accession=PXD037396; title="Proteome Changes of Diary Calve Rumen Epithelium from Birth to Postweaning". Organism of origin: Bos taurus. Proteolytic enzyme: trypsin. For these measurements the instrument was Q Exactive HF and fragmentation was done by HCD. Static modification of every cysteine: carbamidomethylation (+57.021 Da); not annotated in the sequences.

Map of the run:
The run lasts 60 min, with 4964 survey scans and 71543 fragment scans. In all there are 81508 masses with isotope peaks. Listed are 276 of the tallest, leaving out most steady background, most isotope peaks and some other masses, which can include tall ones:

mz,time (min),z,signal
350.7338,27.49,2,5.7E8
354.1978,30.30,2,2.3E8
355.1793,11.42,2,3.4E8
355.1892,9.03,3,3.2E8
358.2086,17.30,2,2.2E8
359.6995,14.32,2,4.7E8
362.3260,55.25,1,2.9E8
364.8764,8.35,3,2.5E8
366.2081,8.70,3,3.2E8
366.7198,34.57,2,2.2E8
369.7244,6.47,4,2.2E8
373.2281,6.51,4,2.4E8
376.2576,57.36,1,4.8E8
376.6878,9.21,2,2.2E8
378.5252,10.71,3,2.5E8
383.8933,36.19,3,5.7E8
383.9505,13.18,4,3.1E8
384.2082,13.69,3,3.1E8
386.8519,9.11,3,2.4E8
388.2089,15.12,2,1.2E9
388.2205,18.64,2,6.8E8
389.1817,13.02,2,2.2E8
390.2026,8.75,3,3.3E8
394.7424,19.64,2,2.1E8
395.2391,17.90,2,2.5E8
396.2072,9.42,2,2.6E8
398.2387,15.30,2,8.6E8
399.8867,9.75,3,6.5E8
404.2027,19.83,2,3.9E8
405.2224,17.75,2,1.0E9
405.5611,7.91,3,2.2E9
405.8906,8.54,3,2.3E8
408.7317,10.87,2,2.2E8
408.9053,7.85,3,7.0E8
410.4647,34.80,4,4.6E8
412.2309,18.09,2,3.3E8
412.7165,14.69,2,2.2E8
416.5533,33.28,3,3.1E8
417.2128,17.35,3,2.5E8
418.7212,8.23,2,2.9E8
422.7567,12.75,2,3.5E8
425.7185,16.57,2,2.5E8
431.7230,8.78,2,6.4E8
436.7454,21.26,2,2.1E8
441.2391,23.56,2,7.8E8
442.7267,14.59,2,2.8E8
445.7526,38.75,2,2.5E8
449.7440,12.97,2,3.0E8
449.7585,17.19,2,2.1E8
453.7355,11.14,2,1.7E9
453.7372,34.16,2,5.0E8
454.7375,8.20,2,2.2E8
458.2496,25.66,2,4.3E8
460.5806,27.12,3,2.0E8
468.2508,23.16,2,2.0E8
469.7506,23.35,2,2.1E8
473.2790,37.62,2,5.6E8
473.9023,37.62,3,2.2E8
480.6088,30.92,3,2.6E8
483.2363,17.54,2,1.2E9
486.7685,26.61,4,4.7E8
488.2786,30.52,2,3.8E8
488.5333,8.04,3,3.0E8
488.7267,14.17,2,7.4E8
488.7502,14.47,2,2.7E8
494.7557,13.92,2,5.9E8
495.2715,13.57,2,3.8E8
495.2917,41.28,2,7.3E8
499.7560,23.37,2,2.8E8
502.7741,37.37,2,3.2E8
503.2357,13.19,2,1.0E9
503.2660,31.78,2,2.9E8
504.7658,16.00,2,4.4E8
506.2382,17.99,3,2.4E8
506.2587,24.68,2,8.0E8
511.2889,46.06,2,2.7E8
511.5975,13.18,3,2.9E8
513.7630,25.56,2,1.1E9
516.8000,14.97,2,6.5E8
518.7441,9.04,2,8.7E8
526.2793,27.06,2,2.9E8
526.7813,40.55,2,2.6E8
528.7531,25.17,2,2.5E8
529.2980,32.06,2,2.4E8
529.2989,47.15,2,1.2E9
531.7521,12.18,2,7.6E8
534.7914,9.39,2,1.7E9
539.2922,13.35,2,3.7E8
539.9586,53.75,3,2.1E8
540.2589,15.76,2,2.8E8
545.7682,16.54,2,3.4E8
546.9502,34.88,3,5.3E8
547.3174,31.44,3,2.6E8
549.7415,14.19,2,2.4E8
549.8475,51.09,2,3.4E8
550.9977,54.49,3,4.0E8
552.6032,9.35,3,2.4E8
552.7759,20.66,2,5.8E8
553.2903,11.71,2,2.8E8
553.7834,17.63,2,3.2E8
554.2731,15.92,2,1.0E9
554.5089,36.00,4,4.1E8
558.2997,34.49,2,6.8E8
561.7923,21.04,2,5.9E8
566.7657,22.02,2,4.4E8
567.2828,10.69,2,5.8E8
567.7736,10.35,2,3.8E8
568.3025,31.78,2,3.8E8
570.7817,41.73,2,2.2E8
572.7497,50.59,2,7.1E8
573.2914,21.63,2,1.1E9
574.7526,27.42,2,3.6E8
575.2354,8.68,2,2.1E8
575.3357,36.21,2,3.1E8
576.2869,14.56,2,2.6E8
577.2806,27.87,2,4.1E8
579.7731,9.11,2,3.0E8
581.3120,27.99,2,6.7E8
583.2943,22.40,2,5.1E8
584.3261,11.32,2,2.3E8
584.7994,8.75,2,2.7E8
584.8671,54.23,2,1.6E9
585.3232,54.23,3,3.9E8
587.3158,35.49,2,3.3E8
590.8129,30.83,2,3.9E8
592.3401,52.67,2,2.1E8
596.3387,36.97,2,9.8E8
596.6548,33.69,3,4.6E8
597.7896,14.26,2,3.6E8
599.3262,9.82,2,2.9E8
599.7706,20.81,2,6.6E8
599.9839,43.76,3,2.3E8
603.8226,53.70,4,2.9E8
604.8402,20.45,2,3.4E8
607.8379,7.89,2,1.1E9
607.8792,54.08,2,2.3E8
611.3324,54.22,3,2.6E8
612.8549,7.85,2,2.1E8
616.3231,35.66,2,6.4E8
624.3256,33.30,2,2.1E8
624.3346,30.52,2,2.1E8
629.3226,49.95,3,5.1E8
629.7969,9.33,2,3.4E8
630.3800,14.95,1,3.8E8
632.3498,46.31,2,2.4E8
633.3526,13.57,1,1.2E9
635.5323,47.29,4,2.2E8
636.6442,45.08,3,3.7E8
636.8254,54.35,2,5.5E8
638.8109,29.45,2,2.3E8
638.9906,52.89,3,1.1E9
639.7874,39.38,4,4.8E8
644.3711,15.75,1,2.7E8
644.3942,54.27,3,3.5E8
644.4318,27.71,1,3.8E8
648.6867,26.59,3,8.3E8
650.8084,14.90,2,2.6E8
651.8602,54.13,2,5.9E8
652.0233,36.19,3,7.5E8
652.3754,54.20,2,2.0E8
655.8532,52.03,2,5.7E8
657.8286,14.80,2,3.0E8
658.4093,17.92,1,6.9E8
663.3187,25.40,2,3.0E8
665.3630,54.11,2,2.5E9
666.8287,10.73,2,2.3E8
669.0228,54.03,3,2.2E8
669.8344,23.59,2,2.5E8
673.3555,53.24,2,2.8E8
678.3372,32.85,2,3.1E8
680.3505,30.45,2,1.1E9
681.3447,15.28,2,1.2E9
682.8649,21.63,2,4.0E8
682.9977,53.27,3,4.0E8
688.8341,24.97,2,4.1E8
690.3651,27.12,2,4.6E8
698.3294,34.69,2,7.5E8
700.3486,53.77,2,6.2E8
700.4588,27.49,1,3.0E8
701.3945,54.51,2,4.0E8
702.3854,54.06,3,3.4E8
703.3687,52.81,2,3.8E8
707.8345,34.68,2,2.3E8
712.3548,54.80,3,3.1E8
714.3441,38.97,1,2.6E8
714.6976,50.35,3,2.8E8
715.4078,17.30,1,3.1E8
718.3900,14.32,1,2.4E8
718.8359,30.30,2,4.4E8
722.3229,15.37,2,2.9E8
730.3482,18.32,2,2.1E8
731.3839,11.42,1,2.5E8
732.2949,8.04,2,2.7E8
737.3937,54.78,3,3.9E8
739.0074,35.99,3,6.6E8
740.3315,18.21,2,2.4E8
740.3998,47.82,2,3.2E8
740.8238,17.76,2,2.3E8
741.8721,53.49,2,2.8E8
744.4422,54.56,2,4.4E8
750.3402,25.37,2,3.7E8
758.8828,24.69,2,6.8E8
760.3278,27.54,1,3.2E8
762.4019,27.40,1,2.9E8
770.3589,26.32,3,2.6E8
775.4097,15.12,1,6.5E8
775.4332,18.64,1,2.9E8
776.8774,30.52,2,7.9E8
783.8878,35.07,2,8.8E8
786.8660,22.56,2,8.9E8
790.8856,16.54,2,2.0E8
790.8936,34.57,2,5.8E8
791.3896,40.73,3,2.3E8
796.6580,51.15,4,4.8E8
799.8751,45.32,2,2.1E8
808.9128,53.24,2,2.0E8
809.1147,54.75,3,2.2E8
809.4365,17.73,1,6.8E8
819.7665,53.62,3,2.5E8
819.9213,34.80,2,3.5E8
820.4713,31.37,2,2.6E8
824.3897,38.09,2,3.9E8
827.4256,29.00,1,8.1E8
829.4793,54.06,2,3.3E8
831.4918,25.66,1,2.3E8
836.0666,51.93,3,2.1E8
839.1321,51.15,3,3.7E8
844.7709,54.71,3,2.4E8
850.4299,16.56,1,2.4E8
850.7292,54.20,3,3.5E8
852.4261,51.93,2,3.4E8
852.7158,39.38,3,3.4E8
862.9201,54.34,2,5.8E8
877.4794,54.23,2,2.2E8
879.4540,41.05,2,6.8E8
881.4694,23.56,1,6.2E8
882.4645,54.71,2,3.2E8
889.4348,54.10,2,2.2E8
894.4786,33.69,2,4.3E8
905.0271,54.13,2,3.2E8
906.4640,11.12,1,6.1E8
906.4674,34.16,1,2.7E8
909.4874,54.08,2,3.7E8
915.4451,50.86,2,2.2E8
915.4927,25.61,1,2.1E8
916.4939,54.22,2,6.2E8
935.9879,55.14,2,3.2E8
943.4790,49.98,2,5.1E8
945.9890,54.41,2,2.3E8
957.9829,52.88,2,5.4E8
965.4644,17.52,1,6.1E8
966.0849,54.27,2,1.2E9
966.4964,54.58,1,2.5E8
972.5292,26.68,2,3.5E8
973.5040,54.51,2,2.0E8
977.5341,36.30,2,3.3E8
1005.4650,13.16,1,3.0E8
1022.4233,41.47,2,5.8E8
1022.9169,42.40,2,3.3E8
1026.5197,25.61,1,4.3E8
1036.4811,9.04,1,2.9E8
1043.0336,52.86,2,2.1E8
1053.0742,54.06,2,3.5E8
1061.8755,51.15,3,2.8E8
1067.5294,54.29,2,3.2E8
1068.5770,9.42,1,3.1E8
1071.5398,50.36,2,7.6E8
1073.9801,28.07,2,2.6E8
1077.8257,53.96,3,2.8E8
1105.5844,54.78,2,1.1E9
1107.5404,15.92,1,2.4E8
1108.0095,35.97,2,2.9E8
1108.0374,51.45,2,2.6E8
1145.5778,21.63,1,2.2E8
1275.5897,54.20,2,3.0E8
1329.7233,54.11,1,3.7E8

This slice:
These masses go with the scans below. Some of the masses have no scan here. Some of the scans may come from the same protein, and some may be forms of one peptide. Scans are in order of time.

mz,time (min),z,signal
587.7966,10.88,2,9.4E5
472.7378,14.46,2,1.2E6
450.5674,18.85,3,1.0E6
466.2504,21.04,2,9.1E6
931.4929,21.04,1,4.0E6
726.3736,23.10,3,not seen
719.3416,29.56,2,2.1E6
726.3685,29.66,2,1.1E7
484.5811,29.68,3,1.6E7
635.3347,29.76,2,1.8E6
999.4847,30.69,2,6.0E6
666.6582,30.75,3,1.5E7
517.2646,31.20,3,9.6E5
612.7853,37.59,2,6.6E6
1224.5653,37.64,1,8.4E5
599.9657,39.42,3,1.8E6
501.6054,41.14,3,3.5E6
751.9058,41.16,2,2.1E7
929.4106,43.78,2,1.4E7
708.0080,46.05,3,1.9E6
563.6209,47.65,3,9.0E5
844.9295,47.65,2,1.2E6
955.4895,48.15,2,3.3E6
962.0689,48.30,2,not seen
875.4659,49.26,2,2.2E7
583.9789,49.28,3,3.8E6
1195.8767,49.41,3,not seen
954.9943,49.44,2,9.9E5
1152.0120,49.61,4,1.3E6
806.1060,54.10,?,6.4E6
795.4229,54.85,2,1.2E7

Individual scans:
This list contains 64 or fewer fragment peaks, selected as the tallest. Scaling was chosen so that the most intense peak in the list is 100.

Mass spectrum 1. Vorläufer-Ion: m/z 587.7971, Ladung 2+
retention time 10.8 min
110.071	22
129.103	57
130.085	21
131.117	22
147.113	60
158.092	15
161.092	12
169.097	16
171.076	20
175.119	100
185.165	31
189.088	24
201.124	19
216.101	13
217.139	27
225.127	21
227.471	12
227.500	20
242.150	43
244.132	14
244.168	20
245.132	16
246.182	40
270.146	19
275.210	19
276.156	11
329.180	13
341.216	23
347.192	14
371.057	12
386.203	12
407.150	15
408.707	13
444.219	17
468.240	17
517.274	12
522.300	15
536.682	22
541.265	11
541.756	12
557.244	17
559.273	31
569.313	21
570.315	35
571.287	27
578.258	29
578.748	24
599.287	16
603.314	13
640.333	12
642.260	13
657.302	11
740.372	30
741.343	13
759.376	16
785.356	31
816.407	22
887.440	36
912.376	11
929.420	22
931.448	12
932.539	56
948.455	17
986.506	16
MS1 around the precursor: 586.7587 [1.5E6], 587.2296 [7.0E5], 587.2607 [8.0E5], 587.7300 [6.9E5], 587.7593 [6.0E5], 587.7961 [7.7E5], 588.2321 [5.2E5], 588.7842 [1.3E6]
Fragment assignments:
147.113 y1
246.182 y2
603.314 y5
740.372 y6
887.440 y7
444.219 y7²⁺
986.506 y8
189.088 b2
929.420 b8
129.103 y1-H2O
130.085 y1-NH3
171.076 b2-H2O
270.146 b3-H2O
912.376 b8-NH3
161.092 a2
110.071 H immonium
ID: STVFHQNDVK
Confidence: near certain
From: Transmembrane protein 70, mitochondrial (TMEM70, A6H773)

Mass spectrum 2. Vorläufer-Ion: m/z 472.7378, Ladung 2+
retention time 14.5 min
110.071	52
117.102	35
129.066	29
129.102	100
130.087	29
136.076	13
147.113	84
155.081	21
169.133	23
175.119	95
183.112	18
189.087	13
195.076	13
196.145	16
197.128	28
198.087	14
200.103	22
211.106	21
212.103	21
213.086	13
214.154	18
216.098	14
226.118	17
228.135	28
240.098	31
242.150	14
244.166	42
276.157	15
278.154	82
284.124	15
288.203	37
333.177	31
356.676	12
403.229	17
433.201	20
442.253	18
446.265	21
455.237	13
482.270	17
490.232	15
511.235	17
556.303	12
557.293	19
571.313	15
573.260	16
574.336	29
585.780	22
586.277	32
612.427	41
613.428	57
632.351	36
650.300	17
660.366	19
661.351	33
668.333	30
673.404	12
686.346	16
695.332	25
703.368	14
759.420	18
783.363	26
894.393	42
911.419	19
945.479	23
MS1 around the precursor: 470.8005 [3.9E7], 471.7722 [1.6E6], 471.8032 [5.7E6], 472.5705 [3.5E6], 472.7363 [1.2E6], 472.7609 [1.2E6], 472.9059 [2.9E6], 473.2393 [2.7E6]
Fragment assignments:
147.113 y1
276.157 y2
333.177 y3
446.265 y4
661.351 y6
284.124 b3
129.102 y1-H2O
130.087 y1-NH3
556.303 y5-H2O
557.293 y5-NH3
155.081 a2
ID: [Gln->pyro-Glu]-QATSQLGEK
Confidence: near certain
From: CALML5 protein (CALML5, A4IFQ6)

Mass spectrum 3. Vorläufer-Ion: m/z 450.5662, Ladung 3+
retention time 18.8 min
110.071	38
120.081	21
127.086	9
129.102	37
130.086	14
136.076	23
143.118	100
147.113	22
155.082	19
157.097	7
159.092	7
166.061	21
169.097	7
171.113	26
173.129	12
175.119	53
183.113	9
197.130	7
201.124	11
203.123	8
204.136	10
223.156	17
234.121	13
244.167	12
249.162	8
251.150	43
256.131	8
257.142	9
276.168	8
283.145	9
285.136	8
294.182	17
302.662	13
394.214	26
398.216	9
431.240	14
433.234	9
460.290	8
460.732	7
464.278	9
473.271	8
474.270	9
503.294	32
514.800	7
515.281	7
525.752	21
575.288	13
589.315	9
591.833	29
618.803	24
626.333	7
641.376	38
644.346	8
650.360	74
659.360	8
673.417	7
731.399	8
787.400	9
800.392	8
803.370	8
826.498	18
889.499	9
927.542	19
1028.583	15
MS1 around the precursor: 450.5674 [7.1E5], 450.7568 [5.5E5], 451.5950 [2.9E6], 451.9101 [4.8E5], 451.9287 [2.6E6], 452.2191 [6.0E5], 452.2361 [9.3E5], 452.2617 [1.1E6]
Fragment assignments:
175.119 y1
302.662 y5²⁺
525.752 y9²⁺
575.288 y10²⁺
618.803 y11²⁺
201.124 b2
431.240 b4
803.370 y7-NH3
183.113 b2-H2O
173.129 a2
ID: ISVMVTDSEGRR
Confidence: near certain
From: Desmoglein 3 (DSG3, E1BM91)

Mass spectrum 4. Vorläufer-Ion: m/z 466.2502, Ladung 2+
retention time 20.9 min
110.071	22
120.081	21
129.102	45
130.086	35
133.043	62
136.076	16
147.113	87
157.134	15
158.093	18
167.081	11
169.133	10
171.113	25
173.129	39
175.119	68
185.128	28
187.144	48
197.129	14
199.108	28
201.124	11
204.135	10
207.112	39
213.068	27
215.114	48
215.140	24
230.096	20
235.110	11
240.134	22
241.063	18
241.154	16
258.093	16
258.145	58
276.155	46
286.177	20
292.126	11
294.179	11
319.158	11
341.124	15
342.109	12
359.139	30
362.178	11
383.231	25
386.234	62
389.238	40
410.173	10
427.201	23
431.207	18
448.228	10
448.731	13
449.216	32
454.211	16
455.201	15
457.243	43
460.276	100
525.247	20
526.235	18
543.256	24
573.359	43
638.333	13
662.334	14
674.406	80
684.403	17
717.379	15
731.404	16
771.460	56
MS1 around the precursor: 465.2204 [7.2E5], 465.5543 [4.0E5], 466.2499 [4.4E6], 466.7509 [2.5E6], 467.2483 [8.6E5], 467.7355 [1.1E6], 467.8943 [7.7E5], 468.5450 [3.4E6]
Fragment assignments:
147.113 y1
276.155 y2
389.238 y3
460.276 y4
573.359 y5
674.406 y6
771.460 y7
386.234 y7²⁺
258.093 b2
359.139 b3
543.256 b5
129.102 y1-H2O
130.086 y1-NH3
258.145 y2-H2O
341.124 b3-H2O
454.211 b4-H2O
525.247 b5-H2O
638.333 b6-H2O
133.043 a1
230.096 a2
457.243 precursor-H2O²⁺
157.134 IA-CO internal
171.113 PT-CO internal
185.128 IA internal
187.144 TI-CO internal
197.129 TI-H2O internal
199.108 PT internal
215.140 TI internal
286.177 TIA internal
383.231 PTIA internal
ID: CPTIALEK
Confidence: near certain
From: Desmoglein 3 (DSG3, E1BM91)

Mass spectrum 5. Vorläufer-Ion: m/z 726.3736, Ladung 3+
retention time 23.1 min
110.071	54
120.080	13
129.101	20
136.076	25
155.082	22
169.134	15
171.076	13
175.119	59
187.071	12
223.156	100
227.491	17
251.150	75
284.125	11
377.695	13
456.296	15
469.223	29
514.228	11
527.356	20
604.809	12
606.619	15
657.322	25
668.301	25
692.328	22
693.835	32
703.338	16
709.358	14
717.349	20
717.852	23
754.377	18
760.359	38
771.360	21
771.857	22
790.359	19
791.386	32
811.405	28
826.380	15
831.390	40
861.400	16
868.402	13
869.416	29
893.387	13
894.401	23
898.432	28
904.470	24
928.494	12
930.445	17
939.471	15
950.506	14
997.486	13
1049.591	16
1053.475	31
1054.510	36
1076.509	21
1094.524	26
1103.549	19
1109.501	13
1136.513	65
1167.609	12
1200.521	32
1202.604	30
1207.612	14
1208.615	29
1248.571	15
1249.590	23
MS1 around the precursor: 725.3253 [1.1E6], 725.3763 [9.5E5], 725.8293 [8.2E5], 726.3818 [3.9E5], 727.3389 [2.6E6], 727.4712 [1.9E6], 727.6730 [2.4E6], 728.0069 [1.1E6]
Fragment assignments:
175.119 y1
456.296 y4
950.506 y9
1049.591 y10
928.494 y17²⁺
110.071 H immonium
136.076 Y immonium
ID: ASYNNTQIHVVSAAHQPLAR
Confidence: very likely
From: Small ribosomal subunit protein uS11m (MRPS11, P82911)
Probable second peptide in the scan: HIM[Oxidation]GQNVADYMR (2+, m/z 725.83): b2 251.150, y3 469.223, y7 868.402, y9 1053.475, y10 1200.521

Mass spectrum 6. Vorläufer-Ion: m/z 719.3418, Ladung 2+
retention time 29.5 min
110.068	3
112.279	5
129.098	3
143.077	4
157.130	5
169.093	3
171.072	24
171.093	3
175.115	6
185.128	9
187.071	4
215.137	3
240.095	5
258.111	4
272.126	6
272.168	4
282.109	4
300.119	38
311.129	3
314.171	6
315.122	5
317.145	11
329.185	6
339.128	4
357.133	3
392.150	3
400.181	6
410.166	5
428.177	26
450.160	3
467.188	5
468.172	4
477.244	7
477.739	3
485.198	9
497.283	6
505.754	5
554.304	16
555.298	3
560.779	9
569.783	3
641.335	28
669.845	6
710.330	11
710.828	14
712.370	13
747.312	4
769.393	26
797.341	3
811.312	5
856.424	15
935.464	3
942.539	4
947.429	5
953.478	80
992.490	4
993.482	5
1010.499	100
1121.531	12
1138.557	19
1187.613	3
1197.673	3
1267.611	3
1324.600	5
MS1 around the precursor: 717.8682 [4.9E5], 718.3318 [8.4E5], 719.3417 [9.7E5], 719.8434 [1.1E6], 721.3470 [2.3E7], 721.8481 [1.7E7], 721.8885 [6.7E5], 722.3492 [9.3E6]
Fragment assignments:
811.312 y7
1324.600 y12
185.128 b2
314.171 b3
747.312 y7-CH4SO
947.429 y9-CH4SO
710.330 precursor-H2O²⁺
710.828 precursor-NH3²⁺
ID: LAEISLGM[Oxidation]DDETK
Confidence: very likely
From: Desmoglein 3 (DSG3, E1BM91)

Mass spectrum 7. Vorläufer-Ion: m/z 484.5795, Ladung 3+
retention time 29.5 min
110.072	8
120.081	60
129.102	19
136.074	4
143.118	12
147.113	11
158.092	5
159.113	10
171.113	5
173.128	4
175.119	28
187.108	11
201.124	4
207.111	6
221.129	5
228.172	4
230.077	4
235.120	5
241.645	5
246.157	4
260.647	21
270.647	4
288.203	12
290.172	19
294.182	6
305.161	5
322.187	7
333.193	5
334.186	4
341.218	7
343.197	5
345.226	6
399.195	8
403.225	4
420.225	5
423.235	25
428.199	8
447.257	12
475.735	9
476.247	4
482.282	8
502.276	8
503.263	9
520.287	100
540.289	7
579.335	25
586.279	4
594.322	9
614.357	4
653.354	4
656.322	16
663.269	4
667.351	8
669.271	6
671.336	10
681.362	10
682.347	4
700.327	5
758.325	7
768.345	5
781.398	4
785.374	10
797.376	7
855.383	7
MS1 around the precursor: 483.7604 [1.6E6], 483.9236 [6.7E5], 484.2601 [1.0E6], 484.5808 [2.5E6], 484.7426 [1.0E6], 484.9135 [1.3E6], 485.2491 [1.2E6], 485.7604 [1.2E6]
Fragment assignments:
175.119 y1
322.187 y2
423.235 y3
520.287 y4
260.647 y4²⁺
667.351 y5
334.186 y5²⁺
781.398 y6
228.172 b2
343.197 b3
671.336 b6
785.374 b7
158.092 y1-NH3
305.161 y2-NH3
502.276 y4-H2O
503.263 y4-NH3
768.345 b7-NH3
230.077 ND internal
120.081 F immonium
ID: VKDVNDNFPTFR
Confidence: near certain
From: Desmoglein 3 (DSG3, E1BM91)

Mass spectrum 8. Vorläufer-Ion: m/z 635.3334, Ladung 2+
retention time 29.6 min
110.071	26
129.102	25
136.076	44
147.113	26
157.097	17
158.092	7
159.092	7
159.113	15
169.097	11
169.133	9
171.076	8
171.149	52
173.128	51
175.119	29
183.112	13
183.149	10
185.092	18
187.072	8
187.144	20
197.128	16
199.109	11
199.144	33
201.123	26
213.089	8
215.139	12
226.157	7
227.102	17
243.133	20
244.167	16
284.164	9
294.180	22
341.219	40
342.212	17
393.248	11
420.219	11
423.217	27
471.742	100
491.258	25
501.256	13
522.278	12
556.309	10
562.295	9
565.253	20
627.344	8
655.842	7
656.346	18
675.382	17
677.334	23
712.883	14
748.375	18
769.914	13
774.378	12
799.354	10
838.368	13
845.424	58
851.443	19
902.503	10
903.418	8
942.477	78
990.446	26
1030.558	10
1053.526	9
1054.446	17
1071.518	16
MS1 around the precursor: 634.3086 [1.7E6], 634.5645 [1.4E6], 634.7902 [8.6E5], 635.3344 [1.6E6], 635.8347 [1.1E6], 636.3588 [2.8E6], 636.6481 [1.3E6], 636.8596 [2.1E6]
Fragment assignments:
175.119 y1
420.219 y4
491.258 y5
677.334 y6
748.375 y7
845.424 y8
423.217 y8²⁺
942.477 y9
471.742 y9²⁺
1071.518 y10
199.144 b2
158.092 y1-NH3
171.149 a2
159.092 W immonium
ID: VVEPPAWAGTSR
Confidence: near certain
From: Serine/threonine-protein phosphatase PGAM5, mitochondrial (PGAM5, E1BIE7)

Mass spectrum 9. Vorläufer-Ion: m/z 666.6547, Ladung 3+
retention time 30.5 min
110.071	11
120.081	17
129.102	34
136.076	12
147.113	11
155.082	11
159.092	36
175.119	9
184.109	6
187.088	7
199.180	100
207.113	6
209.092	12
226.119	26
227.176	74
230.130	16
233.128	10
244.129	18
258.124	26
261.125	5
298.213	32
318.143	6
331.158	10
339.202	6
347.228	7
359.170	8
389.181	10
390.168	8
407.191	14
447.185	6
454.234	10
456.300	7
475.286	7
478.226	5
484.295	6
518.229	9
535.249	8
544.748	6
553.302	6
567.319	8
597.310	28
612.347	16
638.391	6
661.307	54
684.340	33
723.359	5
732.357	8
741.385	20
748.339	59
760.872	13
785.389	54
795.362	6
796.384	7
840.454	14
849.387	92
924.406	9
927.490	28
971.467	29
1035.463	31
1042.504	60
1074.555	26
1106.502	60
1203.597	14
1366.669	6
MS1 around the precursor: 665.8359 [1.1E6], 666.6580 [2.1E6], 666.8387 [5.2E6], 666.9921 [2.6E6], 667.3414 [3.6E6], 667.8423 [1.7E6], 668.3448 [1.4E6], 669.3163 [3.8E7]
Fragment assignments:
147.113 y1
347.228 y3
475.286 y4
612.347 y5
741.385 y6
840.454 y7
927.490 y8
1074.555 y9
1203.597 y10
1366.669 y11
732.357 y12²⁺
760.872 y13²⁺
796.384 y14²⁺
244.129 b2
407.191 b3
478.226 b4
535.249 b5
795.362 b7
924.406 b8
129.102 y1-H2O
723.359 y12-H2O²⁺
226.119 b2-H2O
389.181 b3-H2O
390.168 b3-NH3
518.229 b5-NH3
318.143 GPY internal
447.185 GPYE internal
110.071 H immonium
120.081 F immonium
136.076 Y immonium
ID: DKYAGPYEFSVEHQSLK
Confidence: near certain
From: Desmoglein 3 (DSG3, E1BM91)
Probable second peptide in the scan: LIAWTSPQNM[Oxidation]R (2+, m/z 666.84): y1 175.119, b2 227.176, b3 298.213, y5 661.307, y6 748.339, y7 849.387, y8 1035.463, y9 1106.502

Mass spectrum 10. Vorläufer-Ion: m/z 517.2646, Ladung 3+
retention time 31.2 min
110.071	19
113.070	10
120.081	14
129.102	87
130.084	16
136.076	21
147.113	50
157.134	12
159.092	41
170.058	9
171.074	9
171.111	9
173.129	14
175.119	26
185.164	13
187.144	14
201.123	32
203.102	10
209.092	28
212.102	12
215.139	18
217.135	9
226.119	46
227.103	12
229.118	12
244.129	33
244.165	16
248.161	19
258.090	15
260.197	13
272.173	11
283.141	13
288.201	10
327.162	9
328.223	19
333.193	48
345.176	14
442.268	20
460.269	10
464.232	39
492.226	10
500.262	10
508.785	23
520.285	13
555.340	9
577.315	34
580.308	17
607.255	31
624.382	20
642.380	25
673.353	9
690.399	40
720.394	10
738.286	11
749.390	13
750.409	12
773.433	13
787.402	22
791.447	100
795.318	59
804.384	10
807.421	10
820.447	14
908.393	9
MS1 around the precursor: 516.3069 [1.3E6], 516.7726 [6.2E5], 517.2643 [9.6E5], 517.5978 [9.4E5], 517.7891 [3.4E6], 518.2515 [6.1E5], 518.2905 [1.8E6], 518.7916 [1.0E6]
Fragment assignments:
147.113 y1
248.161 y2
492.226 y4
607.255 y5
738.286 y6
795.318 y7
908.393 y8
442.268 b4
555.340 b5
642.380 b6
129.102 y1-H2O
130.084 y1-NH3
624.382 b6-H2O
ID: KLAEISLGMDDETK
Confidence: near certain
From: Desmoglein 3 (DSG3, E1BM91)
Probable second peptide in the scan: DKTIIMWK (2+, m/z 517.79): b2 244.129, y2 333.193, b3 345.176, y3 464.232, y4 577.315, y5 690.399, y6 791.447

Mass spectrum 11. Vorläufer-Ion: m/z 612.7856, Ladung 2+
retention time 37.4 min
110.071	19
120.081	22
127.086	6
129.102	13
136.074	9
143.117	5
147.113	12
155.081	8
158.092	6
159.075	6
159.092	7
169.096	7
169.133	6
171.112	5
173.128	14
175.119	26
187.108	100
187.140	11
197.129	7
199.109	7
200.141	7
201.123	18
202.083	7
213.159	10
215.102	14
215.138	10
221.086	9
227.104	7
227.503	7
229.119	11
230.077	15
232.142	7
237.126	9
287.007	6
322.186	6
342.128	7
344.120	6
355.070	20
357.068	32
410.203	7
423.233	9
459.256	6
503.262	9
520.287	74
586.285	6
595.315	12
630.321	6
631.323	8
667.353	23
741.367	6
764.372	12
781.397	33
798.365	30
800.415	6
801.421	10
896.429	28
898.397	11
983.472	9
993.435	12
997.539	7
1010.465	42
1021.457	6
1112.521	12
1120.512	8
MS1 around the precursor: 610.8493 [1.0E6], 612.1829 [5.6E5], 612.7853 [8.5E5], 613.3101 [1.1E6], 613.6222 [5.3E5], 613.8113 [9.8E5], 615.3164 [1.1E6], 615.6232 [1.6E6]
Against scan 7, the neutral mass is about 227.16 Da lighter. Shared peaks include scan 7's y1, y2, y3, y4, y5 and y6.
Fragment assignments:
175.119 y1
322.186 y2
423.233 y3
520.287 y4
667.353 y5
781.397 y6
896.429 y7
1010.465 y8
215.102 b2
158.092 y1-NH3
503.262 y4-NH3
764.372 y6-NH3
993.435 y8-NH3
187.108 a2
171.112 PT-CO internal
199.109 PT internal
202.083 ND-CO internal
230.077 ND internal
344.120 NDN internal
120.081 F immonium
ID: DVNDNFPTFR
Confidence: near certain
From: Desmoglein 3 (DSG3, E1BM91)

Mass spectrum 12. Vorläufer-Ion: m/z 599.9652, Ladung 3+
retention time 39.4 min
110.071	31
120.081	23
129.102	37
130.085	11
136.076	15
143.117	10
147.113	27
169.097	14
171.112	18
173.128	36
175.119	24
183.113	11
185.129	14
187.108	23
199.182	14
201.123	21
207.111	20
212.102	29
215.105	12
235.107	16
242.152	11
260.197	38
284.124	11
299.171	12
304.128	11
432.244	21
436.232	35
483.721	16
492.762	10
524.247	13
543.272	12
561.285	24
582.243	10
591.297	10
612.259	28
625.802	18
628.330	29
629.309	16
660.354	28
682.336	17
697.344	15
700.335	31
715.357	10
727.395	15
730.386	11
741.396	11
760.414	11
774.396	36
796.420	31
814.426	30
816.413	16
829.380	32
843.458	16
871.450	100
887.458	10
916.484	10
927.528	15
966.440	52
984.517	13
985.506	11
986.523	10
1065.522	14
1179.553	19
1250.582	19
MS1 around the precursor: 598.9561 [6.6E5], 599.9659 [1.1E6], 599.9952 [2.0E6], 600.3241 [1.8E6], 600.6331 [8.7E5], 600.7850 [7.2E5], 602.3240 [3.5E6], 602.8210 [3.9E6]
Fragment assignments:
175.119 y1
629.309 y4
700.335 y5
829.380 y6
966.440 y7
483.721 y7²⁺
1065.522 y8
1179.553 y9
1250.582 y10
625.802 y10²⁺
682.336 y11²⁺
201.123 b2
524.247 y8-H2O²⁺
183.113 b2-H2O
173.128 a2
299.171 LAN internal
110.071 H immonium
120.081 F immonium
136.076 Y immonium
ID: LSSFLANVHEAYYQR
Confidence: near certain
From: N-acetylgalactosamine kinase (GALK2, A0AAA9SZH8)
Probable second peptide in the scan: VKGEVDVSLPNVEGDLK (3+, m/z 599.99): y1 147.113, y2 260.197, y4 432.244, y5 561.285, b6 628.330, y6 660.354, b7 727.395, y7 774.396, b8 814.426, y8 871.450

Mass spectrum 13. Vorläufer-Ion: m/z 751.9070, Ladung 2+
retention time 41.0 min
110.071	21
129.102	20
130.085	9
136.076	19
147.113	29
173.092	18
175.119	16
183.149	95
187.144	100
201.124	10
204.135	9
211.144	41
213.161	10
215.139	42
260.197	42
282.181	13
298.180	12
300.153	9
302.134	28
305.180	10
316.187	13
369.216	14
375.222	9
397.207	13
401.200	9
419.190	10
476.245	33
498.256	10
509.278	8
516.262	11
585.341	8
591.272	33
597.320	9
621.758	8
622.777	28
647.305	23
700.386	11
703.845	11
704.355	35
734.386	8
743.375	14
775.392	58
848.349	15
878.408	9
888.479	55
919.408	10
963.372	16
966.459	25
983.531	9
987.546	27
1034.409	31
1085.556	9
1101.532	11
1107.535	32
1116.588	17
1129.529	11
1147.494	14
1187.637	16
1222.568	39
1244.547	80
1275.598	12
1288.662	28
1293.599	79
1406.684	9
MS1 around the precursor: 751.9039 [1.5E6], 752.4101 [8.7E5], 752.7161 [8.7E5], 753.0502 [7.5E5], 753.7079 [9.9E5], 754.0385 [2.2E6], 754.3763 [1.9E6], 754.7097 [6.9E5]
Fragment assignments:
147.113 y1
204.135 y2
305.180 y3
476.245 y5
591.272 y6
704.355 y7
775.392 y8
888.479 y9
987.546 y10
1116.588 y11
1187.637 y12
1288.662 y13
215.139 b2
316.187 b3
516.262 b5
129.102 y1-H2O
130.085 y1-NH3
298.180 b3-H2O
369.216 b4-H2O
498.256 b5-H2O
597.320 b6-H2O
187.144 a2
300.153 AEV internal
302.134 TAE internal
401.200 TAEV internal
ID: TITAEVLAIDGNTGK
Confidence: near certain
From: Desmoglein 3 (DSG3, E1BM91)

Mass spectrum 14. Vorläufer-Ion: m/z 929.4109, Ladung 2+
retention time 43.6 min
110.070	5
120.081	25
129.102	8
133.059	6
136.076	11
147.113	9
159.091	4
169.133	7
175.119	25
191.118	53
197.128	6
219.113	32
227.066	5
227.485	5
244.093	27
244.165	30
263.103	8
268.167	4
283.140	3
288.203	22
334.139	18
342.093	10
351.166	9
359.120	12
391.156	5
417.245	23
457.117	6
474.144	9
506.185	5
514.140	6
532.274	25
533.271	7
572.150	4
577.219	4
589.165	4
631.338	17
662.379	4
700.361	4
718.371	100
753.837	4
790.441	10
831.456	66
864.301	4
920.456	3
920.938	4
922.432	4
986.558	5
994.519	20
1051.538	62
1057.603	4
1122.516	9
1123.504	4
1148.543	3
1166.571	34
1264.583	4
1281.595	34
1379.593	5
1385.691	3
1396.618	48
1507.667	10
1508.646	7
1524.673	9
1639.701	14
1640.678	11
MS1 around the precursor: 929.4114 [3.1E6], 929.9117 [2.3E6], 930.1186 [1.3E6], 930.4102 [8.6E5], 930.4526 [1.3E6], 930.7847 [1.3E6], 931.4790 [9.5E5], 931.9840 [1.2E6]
Fragment assignments:
175.119 y1
288.203 y2
417.245 y3
532.274 y4
631.338 y5
718.371 y6
831.456 y7
994.519 y8
1051.538 y9
1166.571 y10
1281.595 y11
1396.618 y12
1524.673 y13
1639.701 y14
219.113 b2
334.139 b3
577.219 b5
864.301 b8
700.361 y6-H2O
1148.543 y10-H2O
1379.593 y12-NH3
1507.667 y13-NH3
753.837 y13-H2O²⁺
191.118 a2
244.093 DQ internal
263.103 FD internal
359.120 DQD internal
474.144 DQDD internal
506.185 FDQD internal
120.081 F immonium
136.076 Y immonium
ID: AFDQDDDGYISVDELR
Confidence: near certain
From: CALML5 protein (CALML5, A4IFQ6)

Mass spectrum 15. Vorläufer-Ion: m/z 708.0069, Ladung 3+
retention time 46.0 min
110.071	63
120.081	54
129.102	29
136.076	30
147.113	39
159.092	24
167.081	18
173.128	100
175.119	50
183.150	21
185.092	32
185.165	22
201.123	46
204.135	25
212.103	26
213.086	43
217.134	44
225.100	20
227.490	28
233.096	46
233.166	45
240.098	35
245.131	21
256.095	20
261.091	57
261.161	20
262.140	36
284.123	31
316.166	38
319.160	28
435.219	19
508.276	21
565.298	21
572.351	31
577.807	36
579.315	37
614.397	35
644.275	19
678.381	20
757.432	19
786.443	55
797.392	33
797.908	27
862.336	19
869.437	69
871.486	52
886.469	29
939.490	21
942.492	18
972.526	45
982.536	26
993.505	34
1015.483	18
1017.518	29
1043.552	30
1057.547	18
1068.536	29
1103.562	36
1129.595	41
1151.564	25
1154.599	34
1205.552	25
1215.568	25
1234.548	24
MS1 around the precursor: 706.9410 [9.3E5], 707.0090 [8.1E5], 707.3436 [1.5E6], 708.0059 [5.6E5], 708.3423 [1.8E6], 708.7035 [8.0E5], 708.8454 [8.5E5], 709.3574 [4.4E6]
Fragment assignments:
175.119 y1
572.351 y5
869.437 y7
435.219 y7²⁺
982.536 y8
1129.595 y9
565.298 y9²⁺
240.098 b2-NH3
862.336 b7-H2O
110.071 H immonium
120.081 F immonium
136.076 Y immonium
ID: QQEDSYEIFICHANVIR
Confidence: very likely
From: Serine/threonine-protein phosphatase PGAM5, mitochondrial (PGAM5, E1BIE7)

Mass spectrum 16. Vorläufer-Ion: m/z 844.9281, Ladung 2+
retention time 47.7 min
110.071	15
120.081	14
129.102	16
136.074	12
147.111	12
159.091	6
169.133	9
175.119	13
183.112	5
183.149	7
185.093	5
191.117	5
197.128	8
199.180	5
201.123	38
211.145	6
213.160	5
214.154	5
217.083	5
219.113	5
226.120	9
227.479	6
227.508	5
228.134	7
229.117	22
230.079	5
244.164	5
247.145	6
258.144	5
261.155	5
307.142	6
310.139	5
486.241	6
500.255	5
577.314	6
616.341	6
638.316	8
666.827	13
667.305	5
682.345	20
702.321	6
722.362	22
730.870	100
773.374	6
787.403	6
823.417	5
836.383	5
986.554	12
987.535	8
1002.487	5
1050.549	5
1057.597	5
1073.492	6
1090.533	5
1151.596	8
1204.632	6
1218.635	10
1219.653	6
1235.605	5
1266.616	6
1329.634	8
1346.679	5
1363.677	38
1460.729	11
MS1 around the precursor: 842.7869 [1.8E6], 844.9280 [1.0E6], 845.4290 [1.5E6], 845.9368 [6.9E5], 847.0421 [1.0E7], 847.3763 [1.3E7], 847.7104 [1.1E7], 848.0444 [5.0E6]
Fragment assignments:
147.111 y1
261.155 y2
616.341 y5
1050.549 y9
1151.596 y10
1266.616 y11
1363.677 y12
682.345 y12²⁺
1460.729 y13
730.870 y13²⁺
787.403 y14²⁺
229.117 b2
823.417 b8
1073.492 b10
129.102 y1-H2O
722.362 y13-NH3²⁺
201.123 a2
183.149 LP-CO internal
211.145 LP internal
217.083 DT internal
310.139 PPD internal
ID: DLPPDTALLDLQNNK plus a sodium ion in place of a proton (+21.982 Da), site not determined
Confidence: very likely
From: Decorin (DCN, P21793)

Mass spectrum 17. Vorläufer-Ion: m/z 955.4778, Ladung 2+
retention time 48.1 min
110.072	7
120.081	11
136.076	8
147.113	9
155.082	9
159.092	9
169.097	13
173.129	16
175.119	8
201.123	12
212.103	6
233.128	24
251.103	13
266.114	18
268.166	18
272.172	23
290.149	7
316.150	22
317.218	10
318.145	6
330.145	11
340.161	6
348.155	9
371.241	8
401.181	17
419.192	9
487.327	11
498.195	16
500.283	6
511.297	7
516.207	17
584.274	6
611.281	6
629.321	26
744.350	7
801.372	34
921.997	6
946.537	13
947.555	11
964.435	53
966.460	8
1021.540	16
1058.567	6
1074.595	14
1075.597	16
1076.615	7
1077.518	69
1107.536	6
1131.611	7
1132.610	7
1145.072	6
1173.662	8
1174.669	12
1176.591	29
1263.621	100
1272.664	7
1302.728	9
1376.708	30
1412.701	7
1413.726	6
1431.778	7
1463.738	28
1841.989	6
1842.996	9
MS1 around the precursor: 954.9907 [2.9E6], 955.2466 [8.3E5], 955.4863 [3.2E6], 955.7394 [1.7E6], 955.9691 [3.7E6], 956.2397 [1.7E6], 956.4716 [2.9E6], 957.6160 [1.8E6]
Fragment assignments:
147.113 y1
317.218 y3
487.327 y5
946.537 y9
1075.597 y10
1174.669 y11
1302.728 y12
1431.778 y13
201.123 b2
316.150 b3
964.435 b8
1058.567 y10-NH3
1413.726 y13-H2O
173.129 a2
136.076 Y immonium
ID: SLDYEQVQ[Deamidated]SMQLGIAVK
Confidence: likely
Also possible: SLDYEQ[Deamidated]VQSMQLGIAVK, long shot
Positional isomers that this scan does not fully resolve.
From: Desmoglein 3 (DSG3, E1BM91)

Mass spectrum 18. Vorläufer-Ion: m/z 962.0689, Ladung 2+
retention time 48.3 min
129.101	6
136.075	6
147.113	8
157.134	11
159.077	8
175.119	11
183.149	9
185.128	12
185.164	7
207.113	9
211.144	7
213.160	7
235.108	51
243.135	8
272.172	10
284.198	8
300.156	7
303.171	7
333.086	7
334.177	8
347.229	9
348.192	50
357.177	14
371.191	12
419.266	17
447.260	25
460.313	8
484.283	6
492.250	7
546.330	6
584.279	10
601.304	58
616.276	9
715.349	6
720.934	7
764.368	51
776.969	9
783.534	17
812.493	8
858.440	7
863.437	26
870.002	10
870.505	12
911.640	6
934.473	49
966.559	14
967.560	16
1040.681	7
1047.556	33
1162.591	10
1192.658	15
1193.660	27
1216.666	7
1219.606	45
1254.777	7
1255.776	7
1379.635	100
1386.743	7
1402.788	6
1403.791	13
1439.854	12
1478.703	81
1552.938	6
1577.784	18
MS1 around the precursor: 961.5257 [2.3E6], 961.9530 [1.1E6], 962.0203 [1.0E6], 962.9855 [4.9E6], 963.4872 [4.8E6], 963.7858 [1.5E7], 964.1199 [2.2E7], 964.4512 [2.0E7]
Fragment assignments:
147.113 y1
347.229 y3
460.313 y4
783.534 y7
911.640 y8
1040.681 y9
1254.777 y11
1439.854 y13
1552.938 y14
776.969 y14²⁺
812.493 y15²⁺
870.002 y16²⁺
185.128 b2
300.156 b3
371.191 b4
484.283 b5
129.101 y1-H2O
157.134 a2
870.505 y16²⁺ 13C
1255.776 y11 13C
ID: ALN[Deamidated]ALGQDVEKPLILTVK
Confidence: very likely
From: Desmoglein 3 (DSG3, E1BM91)

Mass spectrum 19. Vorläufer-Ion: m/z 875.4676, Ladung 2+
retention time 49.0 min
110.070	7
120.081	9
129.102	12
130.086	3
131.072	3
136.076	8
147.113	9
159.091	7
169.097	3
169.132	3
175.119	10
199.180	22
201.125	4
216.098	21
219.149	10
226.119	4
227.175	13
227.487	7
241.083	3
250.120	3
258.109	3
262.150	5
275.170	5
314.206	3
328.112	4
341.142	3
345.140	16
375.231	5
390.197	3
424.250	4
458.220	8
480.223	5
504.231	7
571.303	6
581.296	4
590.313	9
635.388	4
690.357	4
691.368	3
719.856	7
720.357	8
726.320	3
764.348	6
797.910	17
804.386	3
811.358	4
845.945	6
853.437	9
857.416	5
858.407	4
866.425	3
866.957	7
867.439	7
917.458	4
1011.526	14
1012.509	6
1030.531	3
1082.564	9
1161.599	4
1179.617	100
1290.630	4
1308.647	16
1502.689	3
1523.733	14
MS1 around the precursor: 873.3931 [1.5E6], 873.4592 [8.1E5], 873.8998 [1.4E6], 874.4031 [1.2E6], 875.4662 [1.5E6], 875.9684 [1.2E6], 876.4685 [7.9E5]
Fragment assignments:
175.119 y1
262.150 y2
375.231 y3
635.388 y5
1011.526 y9
1082.564 y10
1179.617 y11
590.313 y11²⁺
1308.647 y12
1523.733 y14
227.175 b2
314.206 b3
571.303 b5
1161.599 y11-H2O
581.296 y11-H2O²⁺
1290.630 y12-H2O
424.250 b4-H2O
199.180 a2
866.957 precursor-NH3²⁺
169.097 PA internal
201.125 IS internal
216.098 SQ internal
226.119 PAG internal
258.109 QE internal
345.140 SQE internal
458.220 ISQE internal
120.081 F immonium
ID: IISQEPAGTSMFLLSR
Confidence: near certain
From: Desmoglein 3 (DSG3, E1BM91)

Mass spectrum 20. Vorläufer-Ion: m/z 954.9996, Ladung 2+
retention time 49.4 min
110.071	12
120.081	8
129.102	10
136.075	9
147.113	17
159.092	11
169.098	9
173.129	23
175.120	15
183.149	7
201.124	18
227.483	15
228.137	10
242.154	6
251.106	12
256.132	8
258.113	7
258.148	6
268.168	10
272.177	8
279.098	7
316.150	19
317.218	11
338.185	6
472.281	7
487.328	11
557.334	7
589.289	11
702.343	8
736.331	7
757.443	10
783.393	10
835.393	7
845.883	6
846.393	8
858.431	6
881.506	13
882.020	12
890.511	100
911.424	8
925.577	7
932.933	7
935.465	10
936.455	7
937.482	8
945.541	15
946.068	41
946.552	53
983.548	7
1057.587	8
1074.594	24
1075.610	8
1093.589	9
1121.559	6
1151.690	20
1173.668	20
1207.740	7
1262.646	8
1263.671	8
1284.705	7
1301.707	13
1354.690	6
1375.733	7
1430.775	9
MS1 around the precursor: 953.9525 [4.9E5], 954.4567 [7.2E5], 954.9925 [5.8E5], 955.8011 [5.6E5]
Fragment assignments:
147.113 y1
317.218 y3
487.328 y5
946.552 y9
1074.594 y10
1173.668 y11
1301.707 y12
1430.775 y13
201.124 b2
316.150 b3
835.393 b7
129.102 y1-H2O
1057.587 y10-NH3
1284.705 y12-NH3
173.129 a2
136.075 Y immonium
ID: SLDYEQVQSMQLGIAVK
Confidence: very likely
From: Desmoglein 3 (DSG3, E1BM91)

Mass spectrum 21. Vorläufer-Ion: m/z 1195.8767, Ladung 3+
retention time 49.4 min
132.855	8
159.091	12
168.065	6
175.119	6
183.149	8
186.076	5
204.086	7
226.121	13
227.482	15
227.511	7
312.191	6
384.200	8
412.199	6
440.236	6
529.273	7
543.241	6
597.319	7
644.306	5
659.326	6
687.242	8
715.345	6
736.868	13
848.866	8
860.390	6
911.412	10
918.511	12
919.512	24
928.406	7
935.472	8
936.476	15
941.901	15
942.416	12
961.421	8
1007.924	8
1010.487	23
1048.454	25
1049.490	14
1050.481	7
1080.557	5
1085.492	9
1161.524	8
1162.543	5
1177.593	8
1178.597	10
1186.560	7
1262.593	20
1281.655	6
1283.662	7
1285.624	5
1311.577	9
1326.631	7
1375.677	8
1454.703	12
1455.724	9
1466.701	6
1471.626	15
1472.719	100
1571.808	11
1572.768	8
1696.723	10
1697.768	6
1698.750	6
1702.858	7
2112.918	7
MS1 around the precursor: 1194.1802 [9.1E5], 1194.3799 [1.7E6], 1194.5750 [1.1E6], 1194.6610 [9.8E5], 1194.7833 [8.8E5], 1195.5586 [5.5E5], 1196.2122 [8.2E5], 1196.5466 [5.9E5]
Fragment assignments: none made
ID: no confident match

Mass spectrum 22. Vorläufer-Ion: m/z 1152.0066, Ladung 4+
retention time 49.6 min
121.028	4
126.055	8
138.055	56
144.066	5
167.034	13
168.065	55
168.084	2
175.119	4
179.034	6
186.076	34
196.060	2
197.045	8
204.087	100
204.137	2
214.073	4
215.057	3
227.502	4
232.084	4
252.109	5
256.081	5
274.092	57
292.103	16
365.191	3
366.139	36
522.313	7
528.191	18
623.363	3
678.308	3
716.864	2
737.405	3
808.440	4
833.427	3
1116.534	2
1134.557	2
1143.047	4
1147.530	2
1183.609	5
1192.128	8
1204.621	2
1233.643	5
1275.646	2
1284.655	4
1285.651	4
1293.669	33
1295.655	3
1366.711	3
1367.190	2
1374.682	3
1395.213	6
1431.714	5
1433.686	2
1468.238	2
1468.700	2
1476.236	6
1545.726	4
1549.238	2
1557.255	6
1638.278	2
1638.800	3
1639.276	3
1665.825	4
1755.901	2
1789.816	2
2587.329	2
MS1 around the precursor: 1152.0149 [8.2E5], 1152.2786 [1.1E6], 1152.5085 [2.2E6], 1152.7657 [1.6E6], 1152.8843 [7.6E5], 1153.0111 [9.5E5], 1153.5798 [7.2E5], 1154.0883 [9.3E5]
Fragment assignments:
175.119 y1
522.313 y4
623.363 y5
737.405 y6
808.440 y7
1204.621 b12
138.055 ox HexNAc fragment
144.066 ox HexNAc fragment
168.065 ox HexNAc-2H2O
186.076 ox HexNAc-H2O
204.087 ox HexNAc
274.092 ox NeuAc-H2O
292.103 ox NeuAc
366.139 ox HexHexNAc
528.191 ox Hex2HexNAc
1192.128 Y0²⁺
1293.669 Y1²⁺
1395.213 Y2²⁺
1468.238 Y2+Fuc²⁺
1476.236 Y3²⁺
1557.255 Y4²⁺
1638.278 Y5²⁺
ID: LGLSFNSISAVDNGSLANTPHLR carrying about 2222 Da of N-glycan of unsettled composition
Confidence: very likely
From: Decorin (DCN, P21793)

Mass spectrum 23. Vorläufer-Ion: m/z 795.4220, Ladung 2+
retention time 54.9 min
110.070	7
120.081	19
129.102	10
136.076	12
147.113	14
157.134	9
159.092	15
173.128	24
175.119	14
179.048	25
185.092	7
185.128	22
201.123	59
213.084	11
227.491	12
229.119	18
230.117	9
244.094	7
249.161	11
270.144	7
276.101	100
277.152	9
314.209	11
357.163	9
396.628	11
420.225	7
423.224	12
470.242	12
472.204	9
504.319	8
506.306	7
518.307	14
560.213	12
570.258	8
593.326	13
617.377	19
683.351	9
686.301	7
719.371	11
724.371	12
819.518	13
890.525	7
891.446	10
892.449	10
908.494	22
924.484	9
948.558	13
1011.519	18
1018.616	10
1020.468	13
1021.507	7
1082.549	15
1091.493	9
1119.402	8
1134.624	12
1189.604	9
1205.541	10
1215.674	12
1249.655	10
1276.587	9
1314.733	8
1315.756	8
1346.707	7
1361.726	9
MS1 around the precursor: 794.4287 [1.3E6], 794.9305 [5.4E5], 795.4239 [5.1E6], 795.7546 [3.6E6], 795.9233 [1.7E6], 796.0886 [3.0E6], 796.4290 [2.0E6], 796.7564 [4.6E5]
Fragment assignments:
179.048 y1
276.101 y2
1361.726 y12
229.119 b2
472.204 b4
1215.674 b11
1314.733 b12
470.242 y4-H2O
201.123 a2
518.307 PHLGL internal
617.377 PHLGLV internal
110.070 H immonium
ID: DLQDLLPHLGLVPC
Confidence: likely
From: sn-1-specific diacylglycerol lipase ABHD11 (ABHD11, Q3SZ73), if the peptide is right

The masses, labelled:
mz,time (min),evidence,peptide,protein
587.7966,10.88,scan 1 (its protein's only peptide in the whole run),STVFHQNDVK,TMEM70 (rests on one peptide)
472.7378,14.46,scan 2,[Gln->pyro-Glu]-QATSQLGEK,CALML5
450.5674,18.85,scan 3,ISVMVTDSEGRR,DSG3
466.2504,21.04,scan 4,CPTIALEK,DSG3
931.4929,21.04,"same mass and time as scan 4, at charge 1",CPTIALEK,DSG3
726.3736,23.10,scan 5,ASYNNTQIHVVSAAHQPLAR,MRPS11
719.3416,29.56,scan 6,LAEISLGM[Oxidation]DDETK,DSG3
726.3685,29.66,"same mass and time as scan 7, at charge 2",VKDVNDNFPTFR,DSG3
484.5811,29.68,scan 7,VKDVNDNFPTFR,DSG3
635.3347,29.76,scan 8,VVEPPAWAGTSR,PGAM5
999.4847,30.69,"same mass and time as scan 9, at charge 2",DKYAGPYEFSVEHQSLK,DSG3
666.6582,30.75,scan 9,DKYAGPYEFSVEHQSLK,DSG3
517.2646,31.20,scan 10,KLAEISLGMDDETK,DSG3
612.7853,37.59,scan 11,DVNDNFPTFR,DSG3
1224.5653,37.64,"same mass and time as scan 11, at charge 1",DVNDNFPTFR,DSG3
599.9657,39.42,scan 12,LSSFLANVHEAYYQR,GALK2
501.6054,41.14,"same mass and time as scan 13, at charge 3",TITAEVLAIDGNTGK,DSG3
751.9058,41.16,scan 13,TITAEVLAIDGNTGK,DSG3
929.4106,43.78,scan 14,AFDQDDDGYISVDELR,CALML5
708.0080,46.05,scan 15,QQEDSYEIFICHANVIR,PGAM5
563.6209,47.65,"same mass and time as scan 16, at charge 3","DLPPDTALLDLQNNK, carrying a sodium ion in place of a proton (+21.982 Da) at an undetermined site",DCN
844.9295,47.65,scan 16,DLPPDTALLDLQNNK + a sodium ion in place of a proton (+21.982 Da) (site open),DCN
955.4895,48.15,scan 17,SLDYEQVQ[Deamidated]SMQLGIAVK (site uncertain),DSG3
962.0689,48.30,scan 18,ALN[Deamidated]ALGQDVEKPLILTVK,DSG3
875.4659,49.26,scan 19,IISQEPAGTSMFLLSR,DSG3
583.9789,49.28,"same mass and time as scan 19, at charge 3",IISQEPAGTSMFLLSR,DSG3
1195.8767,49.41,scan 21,no label,-
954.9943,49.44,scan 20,SLDYEQVQSMQLGIAVK,DSG3
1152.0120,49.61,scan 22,LGLSFNSISAVDNGSLANTPHLR carrying about 2222 Da of N-glycan of unsettled composition,DCN
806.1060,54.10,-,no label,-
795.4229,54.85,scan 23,DLQDLLPHLGLVPC (uncertain),"ABHD11, if the peptide is right"

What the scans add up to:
- Scans 2 and 14: 2 peptides of CALML5 protein (CALML5, A4IFQ6). These scans cover residues 91-115 of its 148 residues.
- Scans 3, 4, 6, 7, 9, 10, 11, 13, 17, 18, 19 and 20: 11 peptides of Desmoglein 3 (DSG3, E1BM91). These scans cover residues 128-145, 197-212, 256-267, 333-349, 460-474, 491-498, 518-534, 564-575 and 842-855 of its 988 residues.
- Scans 8 and 15: 2 peptides of Serine/threonine-protein phosphatase PGAM5, mitochondrial (PGAM5, E1BIE7). These scans cover residues 41-52 and 219-235 of its 289 residues.
- Scans 16 and 22: 2 peptides of Decorin (DCN, P21793). These scans cover residues 79-93 and 251-273 of its 360 residues.